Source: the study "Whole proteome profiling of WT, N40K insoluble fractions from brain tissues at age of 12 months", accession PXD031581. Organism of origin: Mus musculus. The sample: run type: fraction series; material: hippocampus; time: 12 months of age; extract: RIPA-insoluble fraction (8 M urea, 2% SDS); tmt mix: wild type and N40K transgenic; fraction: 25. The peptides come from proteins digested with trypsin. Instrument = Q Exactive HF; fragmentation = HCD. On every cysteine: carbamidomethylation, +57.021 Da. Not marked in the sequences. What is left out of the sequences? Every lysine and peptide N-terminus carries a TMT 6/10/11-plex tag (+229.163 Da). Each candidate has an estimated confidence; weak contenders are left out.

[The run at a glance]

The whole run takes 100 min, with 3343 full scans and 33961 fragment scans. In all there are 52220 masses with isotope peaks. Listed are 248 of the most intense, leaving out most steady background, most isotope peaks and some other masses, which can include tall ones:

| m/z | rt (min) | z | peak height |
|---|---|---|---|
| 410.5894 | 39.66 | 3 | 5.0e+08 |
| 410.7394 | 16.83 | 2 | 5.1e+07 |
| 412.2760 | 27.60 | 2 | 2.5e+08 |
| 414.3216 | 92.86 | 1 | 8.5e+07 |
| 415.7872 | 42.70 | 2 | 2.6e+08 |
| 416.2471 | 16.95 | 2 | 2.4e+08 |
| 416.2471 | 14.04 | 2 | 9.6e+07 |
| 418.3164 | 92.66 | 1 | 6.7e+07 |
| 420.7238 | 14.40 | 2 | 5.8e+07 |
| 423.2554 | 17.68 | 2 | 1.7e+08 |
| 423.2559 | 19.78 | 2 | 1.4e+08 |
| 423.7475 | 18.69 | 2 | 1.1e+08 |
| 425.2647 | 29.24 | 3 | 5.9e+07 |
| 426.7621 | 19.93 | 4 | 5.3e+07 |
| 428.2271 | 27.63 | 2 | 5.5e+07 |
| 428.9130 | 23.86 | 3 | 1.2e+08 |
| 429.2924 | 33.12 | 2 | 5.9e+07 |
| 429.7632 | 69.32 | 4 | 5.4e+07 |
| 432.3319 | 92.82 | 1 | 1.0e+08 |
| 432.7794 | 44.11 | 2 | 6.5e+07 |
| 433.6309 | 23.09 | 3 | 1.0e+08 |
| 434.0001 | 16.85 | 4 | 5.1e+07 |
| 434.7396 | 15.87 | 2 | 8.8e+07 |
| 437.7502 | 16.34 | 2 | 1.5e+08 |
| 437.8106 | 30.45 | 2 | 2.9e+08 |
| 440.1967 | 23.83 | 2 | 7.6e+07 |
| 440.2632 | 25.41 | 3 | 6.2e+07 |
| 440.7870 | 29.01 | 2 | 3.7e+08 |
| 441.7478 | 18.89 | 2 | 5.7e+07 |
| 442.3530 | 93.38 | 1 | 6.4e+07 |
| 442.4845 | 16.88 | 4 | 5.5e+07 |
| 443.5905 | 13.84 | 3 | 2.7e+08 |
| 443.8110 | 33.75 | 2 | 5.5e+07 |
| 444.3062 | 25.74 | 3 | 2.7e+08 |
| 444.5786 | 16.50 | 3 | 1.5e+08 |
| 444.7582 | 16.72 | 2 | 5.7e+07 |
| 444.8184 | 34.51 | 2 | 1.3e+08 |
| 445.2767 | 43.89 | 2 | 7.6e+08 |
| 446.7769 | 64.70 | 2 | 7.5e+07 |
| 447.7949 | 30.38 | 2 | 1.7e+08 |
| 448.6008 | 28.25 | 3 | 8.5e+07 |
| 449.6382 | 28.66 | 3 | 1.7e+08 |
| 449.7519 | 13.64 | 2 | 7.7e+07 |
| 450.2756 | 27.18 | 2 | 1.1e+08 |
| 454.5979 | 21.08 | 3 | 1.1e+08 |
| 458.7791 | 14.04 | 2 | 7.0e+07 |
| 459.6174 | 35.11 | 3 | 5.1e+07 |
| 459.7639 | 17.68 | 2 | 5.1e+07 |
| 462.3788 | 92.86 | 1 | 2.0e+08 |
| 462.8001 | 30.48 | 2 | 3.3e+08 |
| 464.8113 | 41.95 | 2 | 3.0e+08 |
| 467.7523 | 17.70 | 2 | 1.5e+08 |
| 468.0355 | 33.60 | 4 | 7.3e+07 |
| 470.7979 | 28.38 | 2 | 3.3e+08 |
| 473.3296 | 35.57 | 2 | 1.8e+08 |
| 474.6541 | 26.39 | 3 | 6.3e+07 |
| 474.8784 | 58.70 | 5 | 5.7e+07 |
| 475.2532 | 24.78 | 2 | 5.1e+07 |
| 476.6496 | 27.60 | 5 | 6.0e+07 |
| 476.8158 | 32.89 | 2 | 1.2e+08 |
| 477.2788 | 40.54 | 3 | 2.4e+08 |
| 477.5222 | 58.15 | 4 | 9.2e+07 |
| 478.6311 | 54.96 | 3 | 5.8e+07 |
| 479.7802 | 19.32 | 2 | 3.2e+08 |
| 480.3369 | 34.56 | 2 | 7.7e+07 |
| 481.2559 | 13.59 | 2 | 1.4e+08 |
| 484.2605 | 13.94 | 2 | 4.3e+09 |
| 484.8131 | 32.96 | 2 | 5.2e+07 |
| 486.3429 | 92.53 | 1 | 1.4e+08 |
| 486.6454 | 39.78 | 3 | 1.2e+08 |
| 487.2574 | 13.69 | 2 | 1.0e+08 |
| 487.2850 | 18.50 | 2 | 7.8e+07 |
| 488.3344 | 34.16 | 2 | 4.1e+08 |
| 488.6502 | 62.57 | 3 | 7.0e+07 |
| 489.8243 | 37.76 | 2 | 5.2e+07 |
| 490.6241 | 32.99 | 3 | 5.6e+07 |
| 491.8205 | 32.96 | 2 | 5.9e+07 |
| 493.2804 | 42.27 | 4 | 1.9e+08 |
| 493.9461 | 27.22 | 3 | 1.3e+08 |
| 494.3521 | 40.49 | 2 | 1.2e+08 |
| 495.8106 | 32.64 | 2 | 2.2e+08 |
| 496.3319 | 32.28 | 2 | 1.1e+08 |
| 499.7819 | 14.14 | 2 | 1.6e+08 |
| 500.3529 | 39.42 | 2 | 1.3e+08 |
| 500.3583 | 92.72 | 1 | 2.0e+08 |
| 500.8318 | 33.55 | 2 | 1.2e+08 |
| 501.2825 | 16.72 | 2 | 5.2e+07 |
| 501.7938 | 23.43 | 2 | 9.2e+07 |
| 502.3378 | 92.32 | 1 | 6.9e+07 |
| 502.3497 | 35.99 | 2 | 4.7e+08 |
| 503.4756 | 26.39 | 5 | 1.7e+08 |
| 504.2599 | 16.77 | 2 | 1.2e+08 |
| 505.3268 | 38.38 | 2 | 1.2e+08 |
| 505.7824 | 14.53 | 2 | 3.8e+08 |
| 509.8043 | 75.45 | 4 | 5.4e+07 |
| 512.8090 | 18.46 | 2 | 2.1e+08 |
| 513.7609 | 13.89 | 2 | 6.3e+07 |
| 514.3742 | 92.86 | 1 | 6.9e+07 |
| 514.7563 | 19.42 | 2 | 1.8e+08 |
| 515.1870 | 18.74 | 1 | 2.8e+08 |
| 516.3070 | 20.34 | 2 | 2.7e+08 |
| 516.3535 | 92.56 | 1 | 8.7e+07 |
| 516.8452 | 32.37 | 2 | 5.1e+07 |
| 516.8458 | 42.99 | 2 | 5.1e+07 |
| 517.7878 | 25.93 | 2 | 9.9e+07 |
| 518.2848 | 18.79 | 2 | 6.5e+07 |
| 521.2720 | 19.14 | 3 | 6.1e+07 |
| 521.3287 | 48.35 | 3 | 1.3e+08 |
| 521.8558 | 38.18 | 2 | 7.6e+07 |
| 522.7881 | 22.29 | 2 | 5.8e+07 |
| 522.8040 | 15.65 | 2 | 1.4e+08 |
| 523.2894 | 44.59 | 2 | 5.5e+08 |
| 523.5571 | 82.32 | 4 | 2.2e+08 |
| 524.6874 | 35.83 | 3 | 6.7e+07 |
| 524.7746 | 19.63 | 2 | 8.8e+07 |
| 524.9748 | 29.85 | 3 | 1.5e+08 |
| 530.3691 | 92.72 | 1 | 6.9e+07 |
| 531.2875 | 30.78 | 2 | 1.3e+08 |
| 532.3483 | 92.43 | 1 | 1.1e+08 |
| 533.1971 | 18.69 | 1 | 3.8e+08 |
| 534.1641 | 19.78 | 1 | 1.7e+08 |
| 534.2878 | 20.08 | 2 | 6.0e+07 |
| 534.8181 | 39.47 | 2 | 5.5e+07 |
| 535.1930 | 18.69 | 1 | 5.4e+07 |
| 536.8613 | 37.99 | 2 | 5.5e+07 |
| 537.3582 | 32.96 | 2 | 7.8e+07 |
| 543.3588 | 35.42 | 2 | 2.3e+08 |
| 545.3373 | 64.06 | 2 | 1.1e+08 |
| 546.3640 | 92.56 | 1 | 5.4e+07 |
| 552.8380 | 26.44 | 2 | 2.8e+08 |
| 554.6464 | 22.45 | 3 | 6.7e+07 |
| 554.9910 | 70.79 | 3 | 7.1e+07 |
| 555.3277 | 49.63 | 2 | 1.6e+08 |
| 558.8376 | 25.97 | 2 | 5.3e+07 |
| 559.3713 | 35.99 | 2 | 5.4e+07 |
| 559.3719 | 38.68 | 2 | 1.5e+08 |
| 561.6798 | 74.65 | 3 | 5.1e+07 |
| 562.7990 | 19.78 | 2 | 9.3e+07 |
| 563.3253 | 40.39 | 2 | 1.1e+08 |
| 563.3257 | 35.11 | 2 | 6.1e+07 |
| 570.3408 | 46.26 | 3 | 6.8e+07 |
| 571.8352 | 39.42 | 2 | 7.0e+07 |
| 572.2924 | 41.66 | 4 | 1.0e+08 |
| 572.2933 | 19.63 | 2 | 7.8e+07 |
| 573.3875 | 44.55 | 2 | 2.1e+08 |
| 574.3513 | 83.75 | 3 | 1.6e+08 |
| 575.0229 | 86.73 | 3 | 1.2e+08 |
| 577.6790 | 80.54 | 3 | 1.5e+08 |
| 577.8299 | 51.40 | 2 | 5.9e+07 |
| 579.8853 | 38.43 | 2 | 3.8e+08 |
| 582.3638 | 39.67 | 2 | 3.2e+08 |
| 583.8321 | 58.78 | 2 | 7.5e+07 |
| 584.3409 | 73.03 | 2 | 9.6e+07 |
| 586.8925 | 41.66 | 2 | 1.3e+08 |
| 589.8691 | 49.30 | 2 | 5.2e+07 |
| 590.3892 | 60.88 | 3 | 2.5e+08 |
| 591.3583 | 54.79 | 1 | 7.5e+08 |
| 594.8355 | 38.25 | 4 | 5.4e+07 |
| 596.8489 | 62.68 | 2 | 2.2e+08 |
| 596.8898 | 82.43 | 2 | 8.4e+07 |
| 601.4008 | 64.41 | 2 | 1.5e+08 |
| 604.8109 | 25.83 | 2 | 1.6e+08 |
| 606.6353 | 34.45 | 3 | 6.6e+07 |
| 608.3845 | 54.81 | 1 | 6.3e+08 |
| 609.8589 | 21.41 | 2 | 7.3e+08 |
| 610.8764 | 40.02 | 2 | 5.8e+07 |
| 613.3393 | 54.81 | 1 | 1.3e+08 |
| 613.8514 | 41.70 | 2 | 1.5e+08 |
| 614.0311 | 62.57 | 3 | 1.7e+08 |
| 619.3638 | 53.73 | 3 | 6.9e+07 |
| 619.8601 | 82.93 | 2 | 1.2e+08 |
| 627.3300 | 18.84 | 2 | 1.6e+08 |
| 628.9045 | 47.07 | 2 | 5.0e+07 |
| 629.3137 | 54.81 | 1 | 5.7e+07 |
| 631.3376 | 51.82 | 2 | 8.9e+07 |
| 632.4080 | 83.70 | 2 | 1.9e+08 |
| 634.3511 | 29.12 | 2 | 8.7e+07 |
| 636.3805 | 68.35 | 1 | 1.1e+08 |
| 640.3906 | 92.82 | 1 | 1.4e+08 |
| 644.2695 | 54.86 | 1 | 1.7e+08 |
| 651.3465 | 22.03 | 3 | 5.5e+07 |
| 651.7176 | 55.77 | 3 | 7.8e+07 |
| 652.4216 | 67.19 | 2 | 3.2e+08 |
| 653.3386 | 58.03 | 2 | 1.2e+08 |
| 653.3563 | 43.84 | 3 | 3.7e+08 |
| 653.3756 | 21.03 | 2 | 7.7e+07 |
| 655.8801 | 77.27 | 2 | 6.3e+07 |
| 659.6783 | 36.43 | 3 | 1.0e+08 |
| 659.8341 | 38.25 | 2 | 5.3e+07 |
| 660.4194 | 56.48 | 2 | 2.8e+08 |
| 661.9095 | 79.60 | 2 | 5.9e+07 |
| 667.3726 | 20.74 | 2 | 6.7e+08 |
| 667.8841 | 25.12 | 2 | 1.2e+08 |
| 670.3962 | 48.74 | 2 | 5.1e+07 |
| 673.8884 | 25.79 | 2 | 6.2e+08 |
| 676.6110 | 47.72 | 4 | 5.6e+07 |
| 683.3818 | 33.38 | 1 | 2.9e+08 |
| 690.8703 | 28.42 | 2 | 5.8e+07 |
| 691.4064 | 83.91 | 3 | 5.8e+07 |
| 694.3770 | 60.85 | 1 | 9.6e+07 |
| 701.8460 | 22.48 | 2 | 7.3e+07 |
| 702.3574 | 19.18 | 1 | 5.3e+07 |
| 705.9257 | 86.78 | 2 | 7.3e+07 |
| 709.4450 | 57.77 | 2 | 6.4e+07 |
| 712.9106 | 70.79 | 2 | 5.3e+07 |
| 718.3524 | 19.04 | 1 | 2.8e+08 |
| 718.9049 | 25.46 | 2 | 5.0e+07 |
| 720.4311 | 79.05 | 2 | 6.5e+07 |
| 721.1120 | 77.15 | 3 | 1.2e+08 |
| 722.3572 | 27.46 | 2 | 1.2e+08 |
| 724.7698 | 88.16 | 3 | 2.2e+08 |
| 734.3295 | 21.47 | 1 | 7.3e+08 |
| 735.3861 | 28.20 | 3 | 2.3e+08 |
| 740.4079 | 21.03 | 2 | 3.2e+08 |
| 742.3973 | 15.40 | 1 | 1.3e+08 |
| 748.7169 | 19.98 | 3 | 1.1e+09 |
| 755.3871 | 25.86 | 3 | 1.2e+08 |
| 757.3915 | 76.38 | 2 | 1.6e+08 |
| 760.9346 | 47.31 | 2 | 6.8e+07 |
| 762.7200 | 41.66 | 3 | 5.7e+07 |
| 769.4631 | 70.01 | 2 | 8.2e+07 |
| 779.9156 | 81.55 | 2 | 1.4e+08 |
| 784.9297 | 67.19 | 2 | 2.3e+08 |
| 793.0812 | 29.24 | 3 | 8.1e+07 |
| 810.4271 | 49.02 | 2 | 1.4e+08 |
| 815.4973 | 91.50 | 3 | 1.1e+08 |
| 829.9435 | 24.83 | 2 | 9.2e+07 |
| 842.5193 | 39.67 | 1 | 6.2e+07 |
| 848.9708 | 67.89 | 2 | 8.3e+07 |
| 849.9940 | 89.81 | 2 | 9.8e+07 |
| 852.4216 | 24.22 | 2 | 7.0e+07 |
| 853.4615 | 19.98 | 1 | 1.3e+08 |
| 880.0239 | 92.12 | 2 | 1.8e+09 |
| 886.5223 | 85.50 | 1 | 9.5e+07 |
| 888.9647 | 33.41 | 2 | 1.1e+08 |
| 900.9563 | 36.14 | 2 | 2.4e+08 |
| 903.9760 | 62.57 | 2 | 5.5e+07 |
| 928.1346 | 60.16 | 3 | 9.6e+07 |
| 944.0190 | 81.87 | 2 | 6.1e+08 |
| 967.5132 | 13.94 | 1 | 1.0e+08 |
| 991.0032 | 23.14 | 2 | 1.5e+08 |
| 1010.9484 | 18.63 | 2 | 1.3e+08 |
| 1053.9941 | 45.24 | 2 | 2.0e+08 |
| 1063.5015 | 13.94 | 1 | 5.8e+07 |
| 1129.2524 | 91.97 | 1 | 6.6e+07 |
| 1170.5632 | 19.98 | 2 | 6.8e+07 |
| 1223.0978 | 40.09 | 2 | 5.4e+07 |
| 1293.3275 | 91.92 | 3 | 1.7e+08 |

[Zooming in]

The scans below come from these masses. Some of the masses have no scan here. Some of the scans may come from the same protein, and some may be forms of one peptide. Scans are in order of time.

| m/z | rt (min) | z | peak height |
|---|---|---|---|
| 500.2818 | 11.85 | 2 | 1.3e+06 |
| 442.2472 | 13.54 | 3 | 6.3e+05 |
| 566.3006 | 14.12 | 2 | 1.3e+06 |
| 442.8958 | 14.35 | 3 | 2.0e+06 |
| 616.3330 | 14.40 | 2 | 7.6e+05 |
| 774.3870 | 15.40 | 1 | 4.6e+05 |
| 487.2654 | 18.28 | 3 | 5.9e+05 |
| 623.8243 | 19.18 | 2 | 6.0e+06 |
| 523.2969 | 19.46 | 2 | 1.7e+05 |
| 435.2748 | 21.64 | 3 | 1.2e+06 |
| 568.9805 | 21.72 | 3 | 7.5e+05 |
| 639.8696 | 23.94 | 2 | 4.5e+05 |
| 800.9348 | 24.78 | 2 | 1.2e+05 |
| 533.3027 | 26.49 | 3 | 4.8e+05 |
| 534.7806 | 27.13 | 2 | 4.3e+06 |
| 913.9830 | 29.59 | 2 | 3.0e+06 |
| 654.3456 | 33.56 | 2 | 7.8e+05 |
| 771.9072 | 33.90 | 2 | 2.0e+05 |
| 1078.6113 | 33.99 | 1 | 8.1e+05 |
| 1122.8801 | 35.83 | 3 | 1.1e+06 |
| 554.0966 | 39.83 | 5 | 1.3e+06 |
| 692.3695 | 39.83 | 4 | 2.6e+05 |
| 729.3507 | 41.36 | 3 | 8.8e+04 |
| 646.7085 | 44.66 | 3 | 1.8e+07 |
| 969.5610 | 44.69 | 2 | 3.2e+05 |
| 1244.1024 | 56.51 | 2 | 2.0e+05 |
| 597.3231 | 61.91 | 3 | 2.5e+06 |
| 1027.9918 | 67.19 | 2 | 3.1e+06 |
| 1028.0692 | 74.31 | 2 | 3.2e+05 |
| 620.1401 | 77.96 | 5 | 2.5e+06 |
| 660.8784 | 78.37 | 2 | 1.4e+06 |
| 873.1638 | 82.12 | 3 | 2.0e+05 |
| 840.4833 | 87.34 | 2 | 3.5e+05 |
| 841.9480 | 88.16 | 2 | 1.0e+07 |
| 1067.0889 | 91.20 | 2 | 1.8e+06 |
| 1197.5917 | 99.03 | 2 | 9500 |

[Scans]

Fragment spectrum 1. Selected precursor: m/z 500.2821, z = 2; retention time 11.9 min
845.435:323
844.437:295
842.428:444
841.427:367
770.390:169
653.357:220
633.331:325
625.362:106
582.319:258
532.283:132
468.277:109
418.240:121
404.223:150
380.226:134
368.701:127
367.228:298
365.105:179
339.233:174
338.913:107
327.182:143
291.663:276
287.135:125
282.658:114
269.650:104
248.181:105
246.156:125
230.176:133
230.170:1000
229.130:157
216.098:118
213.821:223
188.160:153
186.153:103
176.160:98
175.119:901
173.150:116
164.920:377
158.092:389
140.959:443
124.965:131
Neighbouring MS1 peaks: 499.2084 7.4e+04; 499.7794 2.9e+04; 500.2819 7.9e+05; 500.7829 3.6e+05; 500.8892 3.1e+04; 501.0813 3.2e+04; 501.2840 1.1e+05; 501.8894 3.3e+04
First choice: HTNATAR
Certainty: high, 99%
Assigned peaks: y1 (175.12) | y2 (246.16) | y4 (418.24) | y5 (532.28) | y6 (633.33) | b1 (367.23) | b2 (468.28) | b3 (582.32) | b4 (653.36) | b4^2 (327.18) | y1-17 (158.09) | y2-17 (229.13) | b5-18^2 (368.70) | b6-18^2 (404.22) | a1 (339.23) | a4 (625.36) | internal-TNA (287.14) | intact tag (230.17)

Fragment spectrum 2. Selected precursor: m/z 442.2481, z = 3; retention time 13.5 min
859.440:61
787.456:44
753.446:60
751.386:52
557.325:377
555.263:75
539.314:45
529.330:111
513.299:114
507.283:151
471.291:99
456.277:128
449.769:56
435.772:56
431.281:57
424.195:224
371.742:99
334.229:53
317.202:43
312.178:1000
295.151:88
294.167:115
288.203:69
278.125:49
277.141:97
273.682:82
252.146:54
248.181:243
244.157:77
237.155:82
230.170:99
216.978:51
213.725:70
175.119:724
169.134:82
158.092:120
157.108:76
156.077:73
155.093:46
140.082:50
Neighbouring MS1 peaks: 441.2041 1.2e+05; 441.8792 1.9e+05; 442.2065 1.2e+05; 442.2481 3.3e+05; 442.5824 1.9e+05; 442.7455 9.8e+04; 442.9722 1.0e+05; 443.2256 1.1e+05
First choice: SRTPVQDHR
Certainty: high, 99%
Assigned peaks: y1 (175.12) | y2 (312.18) | y4 (555.26) | y6 (751.39) | b1 (317.20) | b2^2 (237.16) | b6^2 (449.77) | b7^2 (507.28) | y1-18 (157.11) | y1-17 (158.09) | y2-18 (294.17) | y2-17 (295.15) | b2-17 (456.28) | b3-17 (557.33) | b5-17 (753.45) | intact tag (230.17)

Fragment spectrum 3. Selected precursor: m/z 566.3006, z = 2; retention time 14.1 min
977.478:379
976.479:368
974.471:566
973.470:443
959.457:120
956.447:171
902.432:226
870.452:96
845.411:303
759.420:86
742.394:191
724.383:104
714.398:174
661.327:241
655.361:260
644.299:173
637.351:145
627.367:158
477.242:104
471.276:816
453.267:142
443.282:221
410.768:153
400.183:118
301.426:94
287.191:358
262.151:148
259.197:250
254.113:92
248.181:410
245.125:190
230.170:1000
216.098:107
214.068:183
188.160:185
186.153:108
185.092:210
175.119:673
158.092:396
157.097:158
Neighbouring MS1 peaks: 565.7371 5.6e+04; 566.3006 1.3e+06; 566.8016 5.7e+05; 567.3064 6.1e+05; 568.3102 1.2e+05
First choice: GPSPSSQSR
Certainty: high, 99%
Assigned peaks: y1 (175.12) | y2 (262.15) | y4 (477.24) | y6 (661.33) | y8 (845.41) | b1 (287.19) | b3 (471.28) | b5 (655.36) | b6 (742.39) | b7 (870.45) | y1-17 (158.09) | y2-17 (245.13) | y6-17 (644.30) | b3-18 (453.27) | b5-18 (637.35) | b6-18 (724.38) | a1 (259.20) | a3 (443.28) | a5 (627.37) | a6 (714.40) | internal-PS-28 (157.10) | internal-PS (185.09) | internal-SQ (216.10) | internal-PSSQ (400.18) | intact tag (230.17)

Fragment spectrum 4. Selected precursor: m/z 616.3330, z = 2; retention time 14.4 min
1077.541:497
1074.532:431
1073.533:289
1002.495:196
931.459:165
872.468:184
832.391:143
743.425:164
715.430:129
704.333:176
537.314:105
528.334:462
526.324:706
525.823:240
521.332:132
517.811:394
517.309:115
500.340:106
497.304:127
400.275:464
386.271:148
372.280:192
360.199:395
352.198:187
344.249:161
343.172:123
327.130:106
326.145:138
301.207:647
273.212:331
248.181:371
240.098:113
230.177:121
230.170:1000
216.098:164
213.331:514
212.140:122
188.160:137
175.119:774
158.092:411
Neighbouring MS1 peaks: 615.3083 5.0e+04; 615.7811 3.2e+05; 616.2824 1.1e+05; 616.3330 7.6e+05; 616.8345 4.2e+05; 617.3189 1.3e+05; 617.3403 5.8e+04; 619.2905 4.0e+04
First choice: AVQSQEQGR
Certainty: high, 99%
Assigned peaks: y1 (175.12) | y3 (360.20) | y6 (704.33) | y7 (832.39) | y8 (931.46) | b1 (301.21) | b2 (400.28) | b3 (528.33) | b5 (743.43) | b6 (872.47) | y1-17 (158.09) | y3-17 (343.17) | a1 (273.21) | a2 (372.28) | a3 (500.34) | a5 (715.43) | internal-QS (216.10) | intact tag (230.17)

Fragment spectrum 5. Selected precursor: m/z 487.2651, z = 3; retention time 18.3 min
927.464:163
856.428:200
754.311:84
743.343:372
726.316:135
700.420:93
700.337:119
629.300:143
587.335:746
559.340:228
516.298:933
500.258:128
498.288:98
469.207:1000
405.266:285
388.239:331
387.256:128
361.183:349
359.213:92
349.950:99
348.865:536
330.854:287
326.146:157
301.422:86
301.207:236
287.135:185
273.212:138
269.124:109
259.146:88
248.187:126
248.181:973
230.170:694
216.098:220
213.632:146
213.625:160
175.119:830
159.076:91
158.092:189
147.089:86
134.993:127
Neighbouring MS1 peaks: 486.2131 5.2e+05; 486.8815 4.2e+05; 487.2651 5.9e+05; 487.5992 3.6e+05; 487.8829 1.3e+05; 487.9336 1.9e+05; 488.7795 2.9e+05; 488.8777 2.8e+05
First choice: ASQALNERGER
Certainty: high, 99%
Assigned peaks: y1 (175.12) | y3 (361.18) | y4^2 (259.15) | b1 (301.21) | b2 (388.24) | b3 (516.30) | b4 (587.34) | b5 (700.42) | y1-17 (158.09) | y2-17 (287.14) | y4-17 (500.26) | y5-17 (629.30) | y6-17 (743.34) | y7-17 (856.43) | y8-17 (927.46) | b3-18 (498.29) | a1 (273.21) | a4 (559.34) | internal-SQ (216.10) | intact tag (230.17)

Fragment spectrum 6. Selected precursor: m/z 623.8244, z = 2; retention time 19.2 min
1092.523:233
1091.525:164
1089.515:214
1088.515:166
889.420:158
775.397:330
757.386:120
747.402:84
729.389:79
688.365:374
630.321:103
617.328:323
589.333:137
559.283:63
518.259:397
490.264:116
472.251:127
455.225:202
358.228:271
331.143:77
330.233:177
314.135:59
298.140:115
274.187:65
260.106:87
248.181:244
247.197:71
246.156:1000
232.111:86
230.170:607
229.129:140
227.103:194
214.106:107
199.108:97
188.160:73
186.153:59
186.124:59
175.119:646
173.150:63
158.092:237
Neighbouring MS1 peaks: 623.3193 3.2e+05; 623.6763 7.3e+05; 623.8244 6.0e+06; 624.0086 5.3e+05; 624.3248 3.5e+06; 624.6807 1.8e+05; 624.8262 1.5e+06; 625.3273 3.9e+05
First choice: QCVASPEAR
Certainty: high, 99%
Assigned peaks: y1 (175.12) | y2 (246.16) | y4 (472.25) | y5 (559.28) | y6 (630.32) | y7 (729.39) | y8 (889.42) | b1 (358.23) | b2 (518.26) | b3 (617.33) | b4 (688.37) | b5 (775.40) | y1-17 (158.09) | y2-17 (229.13) | y4-17 (455.23) | b5-18 (757.39) | a1 (330.23) | a2 (490.26) | a3 (589.33) | a5 (747.40) | internal-PE-28 (199.11) | internal-PE (227.10) | internal-CV-28 (232.11) | internal-CV (260.11) | internal-PEA (298.14) | internal-SPE (314.14) | internal-CVA (331.14) | intact tag (230.17)

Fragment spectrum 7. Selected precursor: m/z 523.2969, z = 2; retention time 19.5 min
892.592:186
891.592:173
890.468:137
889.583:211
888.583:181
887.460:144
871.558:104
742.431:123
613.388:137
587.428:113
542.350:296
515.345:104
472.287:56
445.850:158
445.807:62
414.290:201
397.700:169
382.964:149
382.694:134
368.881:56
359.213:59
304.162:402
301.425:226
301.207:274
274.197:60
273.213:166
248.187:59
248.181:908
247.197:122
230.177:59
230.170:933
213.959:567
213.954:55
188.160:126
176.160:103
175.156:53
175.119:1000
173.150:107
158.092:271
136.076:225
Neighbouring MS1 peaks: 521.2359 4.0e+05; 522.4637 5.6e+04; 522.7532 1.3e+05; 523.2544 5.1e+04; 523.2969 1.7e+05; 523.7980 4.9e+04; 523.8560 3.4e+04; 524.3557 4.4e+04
First choice: AIQAEER
Certainty: medium, 80%
Other contenders: something else, very low, 20%
Assigned peaks: y1 (175.12) | y2 (304.16) | b1 (301.21) | b2 (414.29) | b3 (542.35) | b4 (613.39) | b5 (742.43) | y1-17 (158.09) | a1 (273.21) | intact tag (230.17)

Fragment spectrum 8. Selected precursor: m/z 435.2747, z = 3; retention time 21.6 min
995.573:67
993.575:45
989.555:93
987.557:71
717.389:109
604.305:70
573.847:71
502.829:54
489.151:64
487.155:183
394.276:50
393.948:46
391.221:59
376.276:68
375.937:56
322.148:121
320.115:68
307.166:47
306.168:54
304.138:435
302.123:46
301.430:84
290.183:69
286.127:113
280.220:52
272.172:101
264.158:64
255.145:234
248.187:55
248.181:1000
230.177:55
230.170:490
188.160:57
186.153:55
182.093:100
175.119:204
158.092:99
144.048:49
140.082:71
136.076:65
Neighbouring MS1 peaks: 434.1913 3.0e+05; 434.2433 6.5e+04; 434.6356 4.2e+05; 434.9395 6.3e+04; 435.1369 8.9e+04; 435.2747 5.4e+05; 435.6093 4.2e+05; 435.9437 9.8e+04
First choice: KLSASSPR
Certainty: high, 99%
Assigned peaks: y1 (175.12) | y2 (272.17) | y6 (604.31) | y7 (717.39) | b3^2 (394.28) | y1-17 (158.09) | y2-17 (255.15) | intact tag (230.17)

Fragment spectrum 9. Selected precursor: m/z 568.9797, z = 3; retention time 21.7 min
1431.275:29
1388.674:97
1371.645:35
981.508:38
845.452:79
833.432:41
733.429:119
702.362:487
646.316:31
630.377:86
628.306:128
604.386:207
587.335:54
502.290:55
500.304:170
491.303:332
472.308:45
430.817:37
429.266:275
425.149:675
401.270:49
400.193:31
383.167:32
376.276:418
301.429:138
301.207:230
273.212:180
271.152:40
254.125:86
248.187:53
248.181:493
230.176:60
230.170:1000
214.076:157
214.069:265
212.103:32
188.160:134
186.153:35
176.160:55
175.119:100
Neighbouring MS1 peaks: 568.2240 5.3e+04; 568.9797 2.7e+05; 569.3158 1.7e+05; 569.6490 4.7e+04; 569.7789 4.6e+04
First choice: AQASDNREIDK
Certainty: high, 99%
Assigned peaks: y1 (376.28) | y2 (491.30) | y3 (604.39) | y4 (733.43) | y6^2 (502.29) | b1 (301.21) | b2 (429.27) | b3 (500.30) | b4 (587.34) | b5 (702.36) | a1 (273.21) | a2 (401.27) | a3 (472.31) | internal-NRE (400.19) | intact tag (230.17)

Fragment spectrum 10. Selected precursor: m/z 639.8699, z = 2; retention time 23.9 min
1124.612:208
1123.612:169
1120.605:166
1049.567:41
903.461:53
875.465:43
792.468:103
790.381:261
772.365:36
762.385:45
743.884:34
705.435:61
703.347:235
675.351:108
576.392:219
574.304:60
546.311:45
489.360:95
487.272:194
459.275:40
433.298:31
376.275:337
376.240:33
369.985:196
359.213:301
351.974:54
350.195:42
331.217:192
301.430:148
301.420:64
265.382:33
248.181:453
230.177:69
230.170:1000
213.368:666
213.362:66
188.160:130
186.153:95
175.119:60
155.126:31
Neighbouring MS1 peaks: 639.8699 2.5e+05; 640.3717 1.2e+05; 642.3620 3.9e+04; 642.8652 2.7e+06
First choice: EQSESIK
Certainty: low, 60%
Other contenders: EQSESLK, low, 40%
Assigned peaks for the leading candidate: y1 (376.28) | y2 (489.36) | y3 (576.39) | y4 (705.44) | y5 (792.47) | b1 (359.21) | b2 (487.27) | b3 (574.30) | b4 (703.35) | b5 (790.38) | b6 (903.46) | b5-18 (772.37) | a1 (331.22) | a2 (459.28) | a3 (546.31) | a4 (675.35) | a5 (762.39) | a6 (875.47) | intact tag (230.17)

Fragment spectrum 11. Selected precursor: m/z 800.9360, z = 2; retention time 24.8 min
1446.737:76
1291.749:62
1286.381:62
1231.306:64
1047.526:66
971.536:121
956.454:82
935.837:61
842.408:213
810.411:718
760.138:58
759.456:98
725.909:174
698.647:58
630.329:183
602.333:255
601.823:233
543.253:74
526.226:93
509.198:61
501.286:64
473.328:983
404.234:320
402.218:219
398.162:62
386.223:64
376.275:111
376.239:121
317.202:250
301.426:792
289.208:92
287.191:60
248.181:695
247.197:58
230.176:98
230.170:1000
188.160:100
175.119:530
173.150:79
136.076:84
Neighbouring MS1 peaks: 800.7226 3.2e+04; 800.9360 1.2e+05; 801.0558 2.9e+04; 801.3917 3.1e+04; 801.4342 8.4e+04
First choice: SSPEPDGGATPK
Certainty: high, 99%
Assigned peaks: y1 (376.28) | y2 (473.33) | y6 (759.46) | y8 (971.54) | b1 (317.20) | b2 (404.23) | b3 (501.29) | b4 (630.33) | b6 (842.41) | b8 (956.45) | b2-18 (386.22) | a1 (289.21) | a2 (376.24) | a4 (602.33) | intact tag (230.17)

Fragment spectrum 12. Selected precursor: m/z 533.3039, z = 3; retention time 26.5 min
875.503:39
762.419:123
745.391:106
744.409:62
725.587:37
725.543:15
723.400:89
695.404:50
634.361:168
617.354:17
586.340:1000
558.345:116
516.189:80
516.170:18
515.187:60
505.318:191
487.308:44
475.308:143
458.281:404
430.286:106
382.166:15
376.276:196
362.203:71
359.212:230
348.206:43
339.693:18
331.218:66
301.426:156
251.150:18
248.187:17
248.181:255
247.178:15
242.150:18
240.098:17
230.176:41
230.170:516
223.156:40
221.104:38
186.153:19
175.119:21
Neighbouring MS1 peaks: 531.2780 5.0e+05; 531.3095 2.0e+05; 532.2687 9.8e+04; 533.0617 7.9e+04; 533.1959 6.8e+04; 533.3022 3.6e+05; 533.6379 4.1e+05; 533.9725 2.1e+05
First choice: EVQHLQEEK
Certainty: high, 99%
Assigned peaks: y1 (376.28) | y2 (505.32) | y3 (634.36) | y4 (762.42) | y5 (875.50) | b1 (359.21) | b2 (458.28) | b3 (586.34) | b4 (723.40) | b4^2 (362.20) | y2-18 (487.31) | y4-18 (744.41) | y4-17 (745.39) | a1 (331.22) | a2 (430.29) | a3 (558.35) | a4 (695.40) | internal-HL-28 (223.16) | internal-LQ (242.15) | internal-HL (251.15) | intact tag (230.17)

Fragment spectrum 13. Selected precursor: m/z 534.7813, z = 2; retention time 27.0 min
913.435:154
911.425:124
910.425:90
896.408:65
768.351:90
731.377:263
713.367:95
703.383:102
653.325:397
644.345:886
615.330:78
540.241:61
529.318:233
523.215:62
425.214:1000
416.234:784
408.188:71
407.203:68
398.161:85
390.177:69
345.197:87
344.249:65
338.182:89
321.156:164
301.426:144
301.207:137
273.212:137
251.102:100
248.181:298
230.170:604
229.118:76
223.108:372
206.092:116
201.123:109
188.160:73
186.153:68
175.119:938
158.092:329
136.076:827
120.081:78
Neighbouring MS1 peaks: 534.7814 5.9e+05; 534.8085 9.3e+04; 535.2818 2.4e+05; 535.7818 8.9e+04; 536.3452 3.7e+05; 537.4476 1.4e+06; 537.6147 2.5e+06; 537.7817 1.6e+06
First choice: ADIDSYR
Certainty: high, 99%
Assigned peaks: y1 (175.12) | y2 (338.18) | y3 (425.21) | y4 (540.24) | y5 (653.33) | y6 (768.35) | b1 (301.21) | b2 (416.23) | b3 (529.32) | b4 (644.35) | b5 (731.38) | y1-17 (158.09) | y2-17 (321.16) | y3-18 (407.20) | y3-17 (408.19) | y4-17 (523.22) | b5-18 (713.37) | a1 (273.21) | a5 (703.38) | internal-DI-28 (201.12) | internal-SY-28 (223.11) | internal-DI (229.12) | internal-SY (251.10) | immonium Y (136.08) | intact tag (230.17)

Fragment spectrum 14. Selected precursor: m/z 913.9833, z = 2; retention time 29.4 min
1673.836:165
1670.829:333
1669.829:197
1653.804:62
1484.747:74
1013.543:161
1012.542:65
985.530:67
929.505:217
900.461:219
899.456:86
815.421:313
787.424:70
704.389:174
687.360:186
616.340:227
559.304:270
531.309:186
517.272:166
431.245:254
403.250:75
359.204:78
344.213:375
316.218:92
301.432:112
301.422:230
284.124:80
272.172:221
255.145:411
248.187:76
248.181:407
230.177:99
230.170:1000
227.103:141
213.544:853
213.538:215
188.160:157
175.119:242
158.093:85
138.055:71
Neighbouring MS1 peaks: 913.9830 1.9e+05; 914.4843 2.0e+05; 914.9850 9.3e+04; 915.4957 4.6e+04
First choice: NSQQQLGPEVSASPR
Certainty: high, 99%
Assigned peaks: y1 (175.12) | y2 (272.17) | y3 (359.20) | y5 (517.27) | y6 (616.34) | y9 (899.46) | y10 (1012.54) | b1 (344.21) | b2 (431.25) | b3 (559.30) | b4 (687.36) | b5 (815.42) | b7 (985.53) | y1-17 (158.09) | y2-17 (255.15) | a1 (316.22) | a2 (403.25) | a3 (531.31) | a5 (787.42) | internal-GPE (284.12) | intact tag (230.17)

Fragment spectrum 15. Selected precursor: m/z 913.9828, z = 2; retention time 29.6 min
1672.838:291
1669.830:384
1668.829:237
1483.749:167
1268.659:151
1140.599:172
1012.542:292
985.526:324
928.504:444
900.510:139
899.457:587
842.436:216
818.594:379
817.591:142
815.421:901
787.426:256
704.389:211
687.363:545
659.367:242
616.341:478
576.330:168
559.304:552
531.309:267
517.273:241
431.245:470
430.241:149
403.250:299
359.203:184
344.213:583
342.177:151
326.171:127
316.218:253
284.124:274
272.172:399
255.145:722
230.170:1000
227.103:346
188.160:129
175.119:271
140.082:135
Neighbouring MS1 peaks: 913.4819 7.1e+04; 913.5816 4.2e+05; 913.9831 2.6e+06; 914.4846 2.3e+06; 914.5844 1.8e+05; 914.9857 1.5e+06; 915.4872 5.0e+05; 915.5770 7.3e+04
The same precursor as scan 14 and at about the same time. Recurring here: scan 14's b7, y1, y2, y3, y5, y6, y9 and y10.
First choice: NSQQQLGPEVSASPR
Certainty: high, 99%
Assigned peaks: y1 (175.12) | y2 (272.17) | y3 (359.20) | y4 (430.24) | y5 (517.27) | y6 (616.34) | y8 (842.44) | y9 (899.46) | y10 (1012.54) | y11 (1140.60) | y12 (1268.66) | y14 (1483.75) | b1 (344.21) | b2 (431.25) | b3 (559.30) | b4 (687.36) | b5 (815.42) | b6 (928.50) | b7 (985.53) | y2-17 (255.15) | y3-17 (342.18) | a1 (316.22) | a2 (403.25) | a3 (531.31) | a4 (659.37) | a5 (787.43) | a6 (900.51) | internal-PE (227.10) | internal-GPE (284.12) | internal-PEV (326.17) | intact tag (230.17)

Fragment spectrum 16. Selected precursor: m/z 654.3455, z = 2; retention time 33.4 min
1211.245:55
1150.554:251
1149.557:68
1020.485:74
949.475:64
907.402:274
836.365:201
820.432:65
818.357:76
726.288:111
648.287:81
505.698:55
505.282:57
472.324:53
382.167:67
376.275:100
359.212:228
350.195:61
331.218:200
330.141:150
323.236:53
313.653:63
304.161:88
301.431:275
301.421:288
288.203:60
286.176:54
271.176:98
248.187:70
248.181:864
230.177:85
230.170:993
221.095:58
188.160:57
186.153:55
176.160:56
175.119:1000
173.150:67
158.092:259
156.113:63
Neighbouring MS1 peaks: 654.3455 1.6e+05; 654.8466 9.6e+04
First choice: EECSTALLR
Certainty: high, 99%
Assigned peaks: y1 (175.12) | y2 (288.20) | y4 (472.32) | y7 (820.43) | y8 (949.48) | b1 (359.21) | b3 (648.29) | b5 (836.37) | b6 (907.40) | b7 (1020.49) | y1-17 (158.09) | y2-17 (271.18) | b5-18 (818.36) | a1 (331.22) | internal-TAL (286.18) | intact tag (230.17)

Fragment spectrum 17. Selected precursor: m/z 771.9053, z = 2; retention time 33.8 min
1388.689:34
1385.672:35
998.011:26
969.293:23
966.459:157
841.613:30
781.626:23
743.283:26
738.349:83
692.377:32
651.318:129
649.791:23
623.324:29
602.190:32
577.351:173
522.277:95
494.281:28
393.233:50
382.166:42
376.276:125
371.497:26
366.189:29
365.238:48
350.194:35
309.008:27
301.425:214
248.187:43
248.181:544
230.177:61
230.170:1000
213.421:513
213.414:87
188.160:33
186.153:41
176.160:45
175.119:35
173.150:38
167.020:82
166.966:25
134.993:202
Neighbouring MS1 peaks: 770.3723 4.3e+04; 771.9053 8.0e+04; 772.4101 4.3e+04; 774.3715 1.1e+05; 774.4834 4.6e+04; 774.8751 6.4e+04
First choice: YEESLDSNK
Certainty: fairly high, 95%
Assigned peaks: y1 (376.28) | y3 (577.35) | y4 (692.38) | b1 (393.23) | b2 (522.28) | b3 (651.32) | b4 (738.35) | b6 (966.46) | a1 (365.24) | a2 (494.28) | a3 (623.32) | intact tag (230.17)

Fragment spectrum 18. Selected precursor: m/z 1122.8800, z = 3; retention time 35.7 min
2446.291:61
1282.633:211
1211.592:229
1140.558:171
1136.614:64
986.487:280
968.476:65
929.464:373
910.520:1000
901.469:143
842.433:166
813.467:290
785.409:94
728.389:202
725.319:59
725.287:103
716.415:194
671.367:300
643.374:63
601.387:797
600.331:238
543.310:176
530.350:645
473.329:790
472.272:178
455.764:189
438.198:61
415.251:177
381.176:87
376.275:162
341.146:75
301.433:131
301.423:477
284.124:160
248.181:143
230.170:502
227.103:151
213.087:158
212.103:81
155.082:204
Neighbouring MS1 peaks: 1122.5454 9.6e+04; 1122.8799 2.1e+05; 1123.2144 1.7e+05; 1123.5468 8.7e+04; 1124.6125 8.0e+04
First choice: GQGAGAGGGSGPGAAGAGSAGCTATGGPEPPDAGPK at M+1
Certainty: high, 99%
Assigned peaks: y1 (376.28) | y2 (473.33) | y3 (530.35) | y4 (601.39) | y5 (716.42) | y6 (813.47) | y7 (910.52) | y7^2 (455.76) | y9 (1136.61) | b2 (415.25) | b3 (472.27) | b4 (543.31) | b5 (600.33) | b6 (671.37) | b7 (728.39) | b8 (785.41) | b9 (842.43) | b10 (929.46) | b11 (986.49) | b13 (1140.56) | b14 (1211.59) | b15 (1282.63) | b11-18 (968.48) | a6 (643.37) | a10 (901.47) | internal-GP (155.08) | internal-GPG (212.10) | internal-PD (213.09) | internal-PE (227.10) | internal-GPE (284.12) | internal-GGPE (341.15) | internal-GPEP (381.18) | internal-PPDAG (438.20) | intact tag (230.17)

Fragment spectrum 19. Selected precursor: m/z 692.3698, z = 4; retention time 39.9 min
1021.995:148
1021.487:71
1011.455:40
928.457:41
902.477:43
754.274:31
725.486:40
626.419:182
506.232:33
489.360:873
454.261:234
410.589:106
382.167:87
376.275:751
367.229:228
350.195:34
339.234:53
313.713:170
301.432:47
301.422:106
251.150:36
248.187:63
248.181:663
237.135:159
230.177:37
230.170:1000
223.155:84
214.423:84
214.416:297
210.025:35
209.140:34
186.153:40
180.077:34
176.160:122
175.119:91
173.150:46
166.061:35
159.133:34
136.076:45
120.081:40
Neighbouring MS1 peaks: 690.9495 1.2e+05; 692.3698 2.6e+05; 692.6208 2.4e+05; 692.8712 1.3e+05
First choice: HSPTEDDESAKAEADVHLK
Certainty: fairly high, 90%
Assigned peaks: y1 (376.28) | y2 (489.36) | y3 (626.42) | y3^2 (313.71) | y4 (725.49) | b1 (367.23) | b2 (454.26) | b7 (1011.46) | b7^2 (506.23) | b13^2 (928.46) | b15^2 (1021.49) | a1 (339.23) | internal-VH-28 (209.14) | internal-HL-28 (223.16) | internal-VH (237.14) | internal-HL (251.15) | intact tag (230.17) | b15^2 iso1 (1022.00)

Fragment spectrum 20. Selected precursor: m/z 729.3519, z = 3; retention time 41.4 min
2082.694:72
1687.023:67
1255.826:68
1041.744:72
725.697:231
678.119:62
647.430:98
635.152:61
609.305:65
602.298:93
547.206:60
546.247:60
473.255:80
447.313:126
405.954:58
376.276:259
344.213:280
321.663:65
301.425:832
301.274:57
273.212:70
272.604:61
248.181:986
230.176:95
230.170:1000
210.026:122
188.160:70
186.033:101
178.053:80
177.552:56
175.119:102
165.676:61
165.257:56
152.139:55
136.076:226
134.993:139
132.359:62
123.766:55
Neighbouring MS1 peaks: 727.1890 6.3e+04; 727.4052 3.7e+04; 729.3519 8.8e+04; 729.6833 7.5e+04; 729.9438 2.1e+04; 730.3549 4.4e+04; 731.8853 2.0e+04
First choice: unknown

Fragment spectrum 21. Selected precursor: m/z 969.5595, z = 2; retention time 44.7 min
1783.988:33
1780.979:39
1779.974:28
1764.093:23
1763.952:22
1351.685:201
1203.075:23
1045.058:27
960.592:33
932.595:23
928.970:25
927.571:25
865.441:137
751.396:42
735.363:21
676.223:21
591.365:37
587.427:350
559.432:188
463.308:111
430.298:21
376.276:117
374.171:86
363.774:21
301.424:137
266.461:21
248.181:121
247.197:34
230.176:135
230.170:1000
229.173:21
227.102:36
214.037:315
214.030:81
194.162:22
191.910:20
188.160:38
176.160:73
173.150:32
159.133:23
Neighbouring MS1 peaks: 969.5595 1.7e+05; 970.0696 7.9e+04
First choice: KPEFINCQSK
Certainty: high, 99%
Assigned peaks: y1 (376.28) | y2 (463.31) | y3 (591.37) | y4 (751.40) | y5 (865.44) | y9 (1351.69) | b1 (587.43) | b4 (960.59) | a1 (559.43) | a4 (932.60) | internal-PEF (374.17) | intact tag (230.17)

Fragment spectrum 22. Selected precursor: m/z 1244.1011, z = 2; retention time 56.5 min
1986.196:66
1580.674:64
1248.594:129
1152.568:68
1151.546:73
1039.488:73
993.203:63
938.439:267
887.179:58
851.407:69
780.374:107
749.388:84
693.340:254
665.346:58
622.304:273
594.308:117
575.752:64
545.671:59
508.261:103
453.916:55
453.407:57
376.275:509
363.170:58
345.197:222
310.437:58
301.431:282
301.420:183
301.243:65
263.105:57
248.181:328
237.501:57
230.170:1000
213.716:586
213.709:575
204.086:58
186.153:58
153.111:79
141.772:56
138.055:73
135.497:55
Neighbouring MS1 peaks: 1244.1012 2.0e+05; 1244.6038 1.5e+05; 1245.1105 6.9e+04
First choice: DYNASASTISPPSSMEEDK
Certainty: high, 99%
Assigned peaks: y1 (376.28) | y4 (749.39) | y8 (1151.55) | y9 (1248.59) | b1 (345.20) | b2 (508.26) | b3 (622.30) | b4 (693.34) | b5 (780.37) | b6 (851.41) | b7 (938.44) | b8 (1039.49) | b9 (1152.57) | a3 (594.31) | a4 (665.35) | intact tag (230.17)

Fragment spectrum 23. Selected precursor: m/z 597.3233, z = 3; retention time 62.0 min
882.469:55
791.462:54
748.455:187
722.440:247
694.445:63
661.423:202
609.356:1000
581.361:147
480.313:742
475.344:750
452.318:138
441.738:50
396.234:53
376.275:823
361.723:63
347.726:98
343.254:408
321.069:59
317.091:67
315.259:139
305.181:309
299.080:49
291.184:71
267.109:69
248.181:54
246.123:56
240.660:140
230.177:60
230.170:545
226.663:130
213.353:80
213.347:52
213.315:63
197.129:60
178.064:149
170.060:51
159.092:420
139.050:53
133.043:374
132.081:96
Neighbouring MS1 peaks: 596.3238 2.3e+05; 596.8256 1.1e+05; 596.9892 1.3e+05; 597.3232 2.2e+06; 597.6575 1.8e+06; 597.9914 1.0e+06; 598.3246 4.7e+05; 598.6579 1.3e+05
First choice: LHEICCSWVK
Certainty: high, 99%
Assigned peaks: y1 (376.28) | y2 (475.34) | y3 (661.42) | y4 (748.46) | b1 (343.25) | b2 (480.31) | b2^2 (240.66) | b3 (609.36) | b3^2 (305.18) | b4 (722.44) | b4^2 (361.72) | b5 (882.47) | b5^2 (441.74) | a1 (315.26) | a2 (452.32) | a3 (581.36) | a4 (694.45) | internal-HE (267.11) | internal-CC (321.07) | immonium C(cam) (133.04) | immonium W (159.09) | intact tag (230.17)

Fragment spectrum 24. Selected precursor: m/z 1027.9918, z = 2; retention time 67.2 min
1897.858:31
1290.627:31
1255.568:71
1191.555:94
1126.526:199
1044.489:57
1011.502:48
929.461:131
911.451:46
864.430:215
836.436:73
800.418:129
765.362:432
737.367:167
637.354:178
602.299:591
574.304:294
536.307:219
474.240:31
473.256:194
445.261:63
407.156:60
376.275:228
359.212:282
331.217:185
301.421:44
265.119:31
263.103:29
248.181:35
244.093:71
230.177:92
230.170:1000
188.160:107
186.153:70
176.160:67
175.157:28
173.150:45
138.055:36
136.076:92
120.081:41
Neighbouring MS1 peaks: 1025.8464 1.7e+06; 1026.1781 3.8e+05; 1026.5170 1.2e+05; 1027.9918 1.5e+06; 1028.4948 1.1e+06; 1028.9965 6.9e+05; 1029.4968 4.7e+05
First choice: ENEYVFDEYTCK
Certainty: high, 99%
Assigned peaks: y1 (376.28) | y2 (536.31) | y3 (637.35) | y4 (800.42) | y5 (929.46) | y6 (1044.49) | y7 (1191.56) | y8 (1290.63) | b1 (359.21) | b2 (473.26) | b3 (602.30) | b4 (765.36) | b5 (864.43) | b6 (1011.50) | b7 (1126.53) | b8 (1255.57) | y5-18 (911.45) | a1 (331.22) | a2 (445.26) | a3 (574.30) | a4 (737.37) | a5 (836.44) | internal-NE (244.09) | internal-FD (263.10) | internal-YT (265.12) | internal-NEY (407.16) | immonium F (120.08) | immonium Y (136.08) | intact tag (230.17)

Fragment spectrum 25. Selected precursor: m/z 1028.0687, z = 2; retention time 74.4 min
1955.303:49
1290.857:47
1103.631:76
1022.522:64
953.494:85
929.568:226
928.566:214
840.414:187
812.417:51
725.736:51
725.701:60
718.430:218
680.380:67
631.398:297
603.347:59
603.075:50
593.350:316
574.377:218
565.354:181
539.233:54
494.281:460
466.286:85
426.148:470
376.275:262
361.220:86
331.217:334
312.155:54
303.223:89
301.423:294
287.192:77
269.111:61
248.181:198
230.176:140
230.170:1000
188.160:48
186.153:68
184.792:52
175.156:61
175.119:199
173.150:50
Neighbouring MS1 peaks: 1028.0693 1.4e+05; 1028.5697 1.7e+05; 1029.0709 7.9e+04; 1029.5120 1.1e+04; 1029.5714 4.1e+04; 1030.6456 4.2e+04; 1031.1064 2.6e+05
First choice: TYVSCLSSPLSGPTK
Certainty: high, 99%
Assigned peaks: y1 (376.28) | y3 (574.38) | y4 (631.40) | y5 (718.43) | y7 (928.57) | b1 (331.22) | b2 (494.28) | b3 (593.35) | b4 (680.38) | b5 (840.41) | b6 (953.49) | b7-18 (1022.52) | a1 (303.22) | a2 (466.29) | a3 (565.35) | a5 (812.42) | intact tag (230.17) | y7 iso1 (929.57)

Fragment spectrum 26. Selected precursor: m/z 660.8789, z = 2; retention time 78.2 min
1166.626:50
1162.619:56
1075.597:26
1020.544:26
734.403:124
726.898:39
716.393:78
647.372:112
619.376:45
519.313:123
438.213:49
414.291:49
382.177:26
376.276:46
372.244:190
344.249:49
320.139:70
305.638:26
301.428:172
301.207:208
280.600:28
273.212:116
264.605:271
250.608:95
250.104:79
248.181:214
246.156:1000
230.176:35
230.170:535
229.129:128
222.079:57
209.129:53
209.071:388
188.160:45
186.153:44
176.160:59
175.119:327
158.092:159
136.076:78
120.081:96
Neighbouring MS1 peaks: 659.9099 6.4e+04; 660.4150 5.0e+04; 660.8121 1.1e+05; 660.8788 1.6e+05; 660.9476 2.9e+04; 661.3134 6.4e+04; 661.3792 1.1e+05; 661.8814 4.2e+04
First choice: AAFQSLLDAR
Certainty: high, 99%
Assigned peaks: y1 (175.12) | y2 (246.16) | y9 (1020.54) | b1 (301.21) | b2 (372.24) | b3 (519.31) | b4 (647.37) | b5 (734.40) | b8 (1075.60) | y1-17 (158.09) | y2-17 (229.13) | b5-18 (716.39) | a1 (273.21) | a2 (344.25) | a4 (619.38) | immonium F (120.08) | intact tag (230.17)

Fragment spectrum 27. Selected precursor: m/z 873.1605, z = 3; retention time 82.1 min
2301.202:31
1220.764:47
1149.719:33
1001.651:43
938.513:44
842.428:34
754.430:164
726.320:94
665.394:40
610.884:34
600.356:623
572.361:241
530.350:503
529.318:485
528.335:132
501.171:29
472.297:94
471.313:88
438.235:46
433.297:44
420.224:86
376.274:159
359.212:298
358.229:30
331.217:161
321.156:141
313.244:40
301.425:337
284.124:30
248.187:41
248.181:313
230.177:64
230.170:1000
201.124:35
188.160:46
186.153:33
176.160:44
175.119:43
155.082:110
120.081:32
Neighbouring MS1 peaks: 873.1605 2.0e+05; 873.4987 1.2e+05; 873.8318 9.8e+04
First choice: ELGAPGPSVCSLAFN[Deamidated]KPGK
Certainty: low, 55%
Other contenders: ELGAPGPSVCSLAFNKPGK at M+1, very low, 35%
Assigned peaks for the leading candidate: y1 (376.27) | y2 (433.30) | y3 (530.35) | b1 (359.21) | b2 (472.30) | b3 (529.32) | b4 (600.36) | b6 (754.43) | b8 (938.51) | a1 (331.22) | a4 (572.36) | internal-PG (155.08) | internal-SL (201.12) | internal-PGPSV (438.24) | immonium F (120.08) | intact tag (230.17)

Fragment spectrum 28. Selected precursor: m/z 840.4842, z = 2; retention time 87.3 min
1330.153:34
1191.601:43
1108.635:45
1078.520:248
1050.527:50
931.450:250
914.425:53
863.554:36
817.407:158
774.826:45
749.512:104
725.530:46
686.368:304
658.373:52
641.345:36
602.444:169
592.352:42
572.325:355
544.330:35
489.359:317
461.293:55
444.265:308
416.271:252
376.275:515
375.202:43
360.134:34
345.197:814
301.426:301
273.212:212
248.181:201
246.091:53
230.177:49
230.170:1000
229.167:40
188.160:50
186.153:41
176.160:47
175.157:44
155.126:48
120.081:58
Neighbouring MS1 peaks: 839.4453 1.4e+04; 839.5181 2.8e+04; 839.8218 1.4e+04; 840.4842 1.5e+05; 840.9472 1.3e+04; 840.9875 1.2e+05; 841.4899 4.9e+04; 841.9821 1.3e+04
First choice: DVQNMNFLLK
Certainty: high, 99%
Assigned peaks: y1 (376.28) | y2 (489.36) | y3 (602.44) | y4 (749.51) | y5 (863.55) | y7 (1108.64) | b1 (345.20) | b2 (444.27) | b3 (572.33) | b4 (686.37) | b5 (817.41) | b6 (931.45) | b7 (1078.52) | b8 (1191.60) | b6-17 (914.43) | a2 (416.27) | a3 (544.33) | a4 (658.37) | a7 (1050.53) | internal-NM (246.09) | internal-NMN (360.13) | internal-NFL (375.20) | immonium F (120.08) | intact tag (230.17)

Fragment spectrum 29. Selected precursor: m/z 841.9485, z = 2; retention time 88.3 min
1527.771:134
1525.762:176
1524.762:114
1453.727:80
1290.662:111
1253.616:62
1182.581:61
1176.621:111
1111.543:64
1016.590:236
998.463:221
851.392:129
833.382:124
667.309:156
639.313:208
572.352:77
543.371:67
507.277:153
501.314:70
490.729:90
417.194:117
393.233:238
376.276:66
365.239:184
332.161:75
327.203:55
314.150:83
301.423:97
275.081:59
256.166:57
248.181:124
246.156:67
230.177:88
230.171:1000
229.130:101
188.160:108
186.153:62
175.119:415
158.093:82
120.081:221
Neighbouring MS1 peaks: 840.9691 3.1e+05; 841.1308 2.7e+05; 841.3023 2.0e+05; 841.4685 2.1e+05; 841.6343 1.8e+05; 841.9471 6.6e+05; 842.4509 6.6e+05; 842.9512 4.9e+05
First choice: YNCPSFLAAALAR
Certainty: high, 99%
Assigned peaks: y1 (175.12) | y2 (246.16) | y5 (501.31) | y6 (572.35) | y10 (1016.59) | y11 (1176.62) | y12 (1290.66) | b1 (393.23) | b2 (507.28) | b3 (667.31) | b5 (851.39) | b6 (998.46) | b7 (1111.54) | b8 (1182.58) | b9 (1253.62) | y1-17 (158.09) | y2-17 (229.13) | b5-18 (833.38) | a1 (365.24) | a3 (639.31) | internal-LAA (256.17) | internal-NC (275.08) | internal-PSF-18 (314.15) | internal-LAAA (327.20) | internal-PSF (332.16) | immonium F (120.08) | intact tag (230.17)

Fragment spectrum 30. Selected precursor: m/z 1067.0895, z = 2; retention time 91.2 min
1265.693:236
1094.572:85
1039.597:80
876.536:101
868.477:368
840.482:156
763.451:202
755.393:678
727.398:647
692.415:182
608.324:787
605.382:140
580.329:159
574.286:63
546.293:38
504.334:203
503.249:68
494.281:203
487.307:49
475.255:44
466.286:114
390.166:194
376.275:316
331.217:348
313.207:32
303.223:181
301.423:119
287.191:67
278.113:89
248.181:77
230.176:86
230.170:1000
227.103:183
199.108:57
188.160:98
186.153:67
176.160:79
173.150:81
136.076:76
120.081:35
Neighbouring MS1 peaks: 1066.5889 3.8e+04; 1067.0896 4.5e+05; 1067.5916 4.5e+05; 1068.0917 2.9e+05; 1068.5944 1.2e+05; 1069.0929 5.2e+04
First choice: TYNFLPEYLASTQK
Certainty: high, 99%
Assigned peaks: y1 (376.28) | y2 (504.33) | y3 (605.38) | y4 (692.42) | y5 (763.45) | y6 (876.54) | y7 (1039.60) | y9 (1265.69) | b1 (331.22) | b2 (494.28) | b3 (608.32) | b4 (755.39) | b5 (868.48) | b7 (1094.57) | y2-17 (487.31) | a1 (303.22) | a2 (466.29) | a3 (580.33) | a4 (727.40) | a5 (840.48) | internal-PE-28 (199.11) | internal-PE (227.10) | internal-YN (278.11) | internal-PEY (390.17) | internal-LPEY (503.25) | internal-PEYLA (574.29) | immonium F (120.08) | immonium Y (136.08) | intact tag (230.17)

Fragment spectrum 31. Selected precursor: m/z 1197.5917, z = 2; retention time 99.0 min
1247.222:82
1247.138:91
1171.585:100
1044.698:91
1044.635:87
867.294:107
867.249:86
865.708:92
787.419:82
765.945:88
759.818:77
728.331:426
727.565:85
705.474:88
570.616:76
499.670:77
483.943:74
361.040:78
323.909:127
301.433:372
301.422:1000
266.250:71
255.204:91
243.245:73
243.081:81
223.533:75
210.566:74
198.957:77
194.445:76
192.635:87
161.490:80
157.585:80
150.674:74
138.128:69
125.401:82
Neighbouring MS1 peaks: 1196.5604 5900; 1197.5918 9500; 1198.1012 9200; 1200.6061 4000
First choice: no peptide assigned

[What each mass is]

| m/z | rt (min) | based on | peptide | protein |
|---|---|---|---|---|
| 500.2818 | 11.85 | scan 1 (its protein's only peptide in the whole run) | HTNATAR | Arpc2 (rests on one peptide) |
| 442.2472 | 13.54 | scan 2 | SRTPVQDHR | Map1b |
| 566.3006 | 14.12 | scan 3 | GPSPSSQSR | Frmpd3 |
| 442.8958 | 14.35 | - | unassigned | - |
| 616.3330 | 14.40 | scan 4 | AVQSQEQGR | Frmpd3 |
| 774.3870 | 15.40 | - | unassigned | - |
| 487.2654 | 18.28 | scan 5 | ASQALNERGER | Stxbp6 |
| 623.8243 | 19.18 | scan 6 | QCVASPEAR | Frmpd3 |
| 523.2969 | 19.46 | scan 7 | AIQAEER (uncertain) | Lrrc45, if the peptide is right |
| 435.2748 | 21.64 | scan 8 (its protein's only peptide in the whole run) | KLSASSPR | Zmynd11 (rests on one peptide) |
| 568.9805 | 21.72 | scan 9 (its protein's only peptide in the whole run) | AQASDNREIDK | Pik3r2 (rests on one peptide) |
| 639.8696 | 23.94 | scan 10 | EQSESIK (I or L uncertain) | Nin (or a close relative) |
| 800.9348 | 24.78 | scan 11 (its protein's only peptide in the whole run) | SSPEPDGGATPK | Sh2b2 (rests on one peptide) |
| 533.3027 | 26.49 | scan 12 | EVQHLQEEK | Lrrc45 |
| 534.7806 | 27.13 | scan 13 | ADIDSYR | Tnc |
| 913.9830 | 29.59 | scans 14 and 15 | NSQQQLGPEVSASPR | Frmpd3 |
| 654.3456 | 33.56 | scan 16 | EECSTALLR | Trappc10 |
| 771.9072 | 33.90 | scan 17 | YEESLDSNK | Nin |
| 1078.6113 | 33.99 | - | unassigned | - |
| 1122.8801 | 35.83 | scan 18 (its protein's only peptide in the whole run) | GQGAGAGGGSGPGAAGAGSAGCTATGGPEPPDAGPK at M+1 | Grm5 (rests on one peptide) |
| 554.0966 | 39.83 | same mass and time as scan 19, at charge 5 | HSPTEDDESAKAEADVHLK | Map1b |
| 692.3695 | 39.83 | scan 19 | HSPTEDDESAKAEADVHLK | Map1b |
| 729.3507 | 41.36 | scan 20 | unassigned | - |
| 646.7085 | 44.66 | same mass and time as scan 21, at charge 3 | KPEFINCQSK | Stxbp6 |
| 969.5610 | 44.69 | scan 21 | KPEFINCQSK | Stxbp6 |
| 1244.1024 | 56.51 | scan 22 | DYNASASTISPPSSMEEDK | Map1b |
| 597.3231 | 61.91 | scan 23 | LHEICCSWVK | Ppm1e |
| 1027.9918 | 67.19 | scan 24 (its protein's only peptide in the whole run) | ENEYVFDEYTCK | Grm5 (rests on one peptide) |
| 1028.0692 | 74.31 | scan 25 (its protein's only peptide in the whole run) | TYVSCLSSPLSGPTK | Akap1 (rests on one peptide) |
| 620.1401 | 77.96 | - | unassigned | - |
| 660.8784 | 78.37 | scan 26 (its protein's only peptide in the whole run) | AAFQSLLDAR | Commd3 (rests on one peptide) |
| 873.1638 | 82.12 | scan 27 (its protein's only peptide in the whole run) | ELGAPGPSVCSLAFN[Deamidated]KPGK (uncertain) | Tep1 (rests on one peptide) |
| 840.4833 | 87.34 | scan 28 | DVQNMNFLLK | Ktn1 |
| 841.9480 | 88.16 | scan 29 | YNCPSFLAAALAR | Ppm1e |
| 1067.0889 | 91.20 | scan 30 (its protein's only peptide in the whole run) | TYNFLPEYLASTQK | Serpinb1a (rests on one peptide) |
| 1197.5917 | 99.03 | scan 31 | unassigned | - |

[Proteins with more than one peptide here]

- Scans 2, 19 and 22: 3 peptides of Microtubule-associated protein 1B (Map1b, P14873). These scans cover residues 966-984, 1195-1213 and 1627-1635 of its 2464 residues.
- Scans 3, 4, 6, 14 and 15: 4 peptides of Frmpd3 (Frmpd3, A0A3G0YW97). These scans cover residues 690-698, 1031-1045, 1161-1169 and 1614-1622 of its 1777 residues.
- Scans 5 and 21: 2 peptides of Syntaxin-binding protein 6 (Stxbp6, Q8R3T5). These scans cover residues 138-147 and 169-179 of its 210 residues.
- Scans 10 and 17: 2 peptides of Ninein (Nin, Q61043). These scans cover residues 1261-1269 and 1741-1747 of its 2113 residues. 1 of the peptides could also come from a close relative.
- Scans 18 and 24: 2 peptides of Metabotropic glutamate receptor 5 (Grm5, Q3UVX5). These scans cover residues 538-549 and 959-994 of its 1203 residues.
- Scans 23 and 29: 2 peptides of Protein phosphatase 1E (Ppm1e, Q80TL0). These scans cover residues 152-164 and 206-215 of its 749 residues.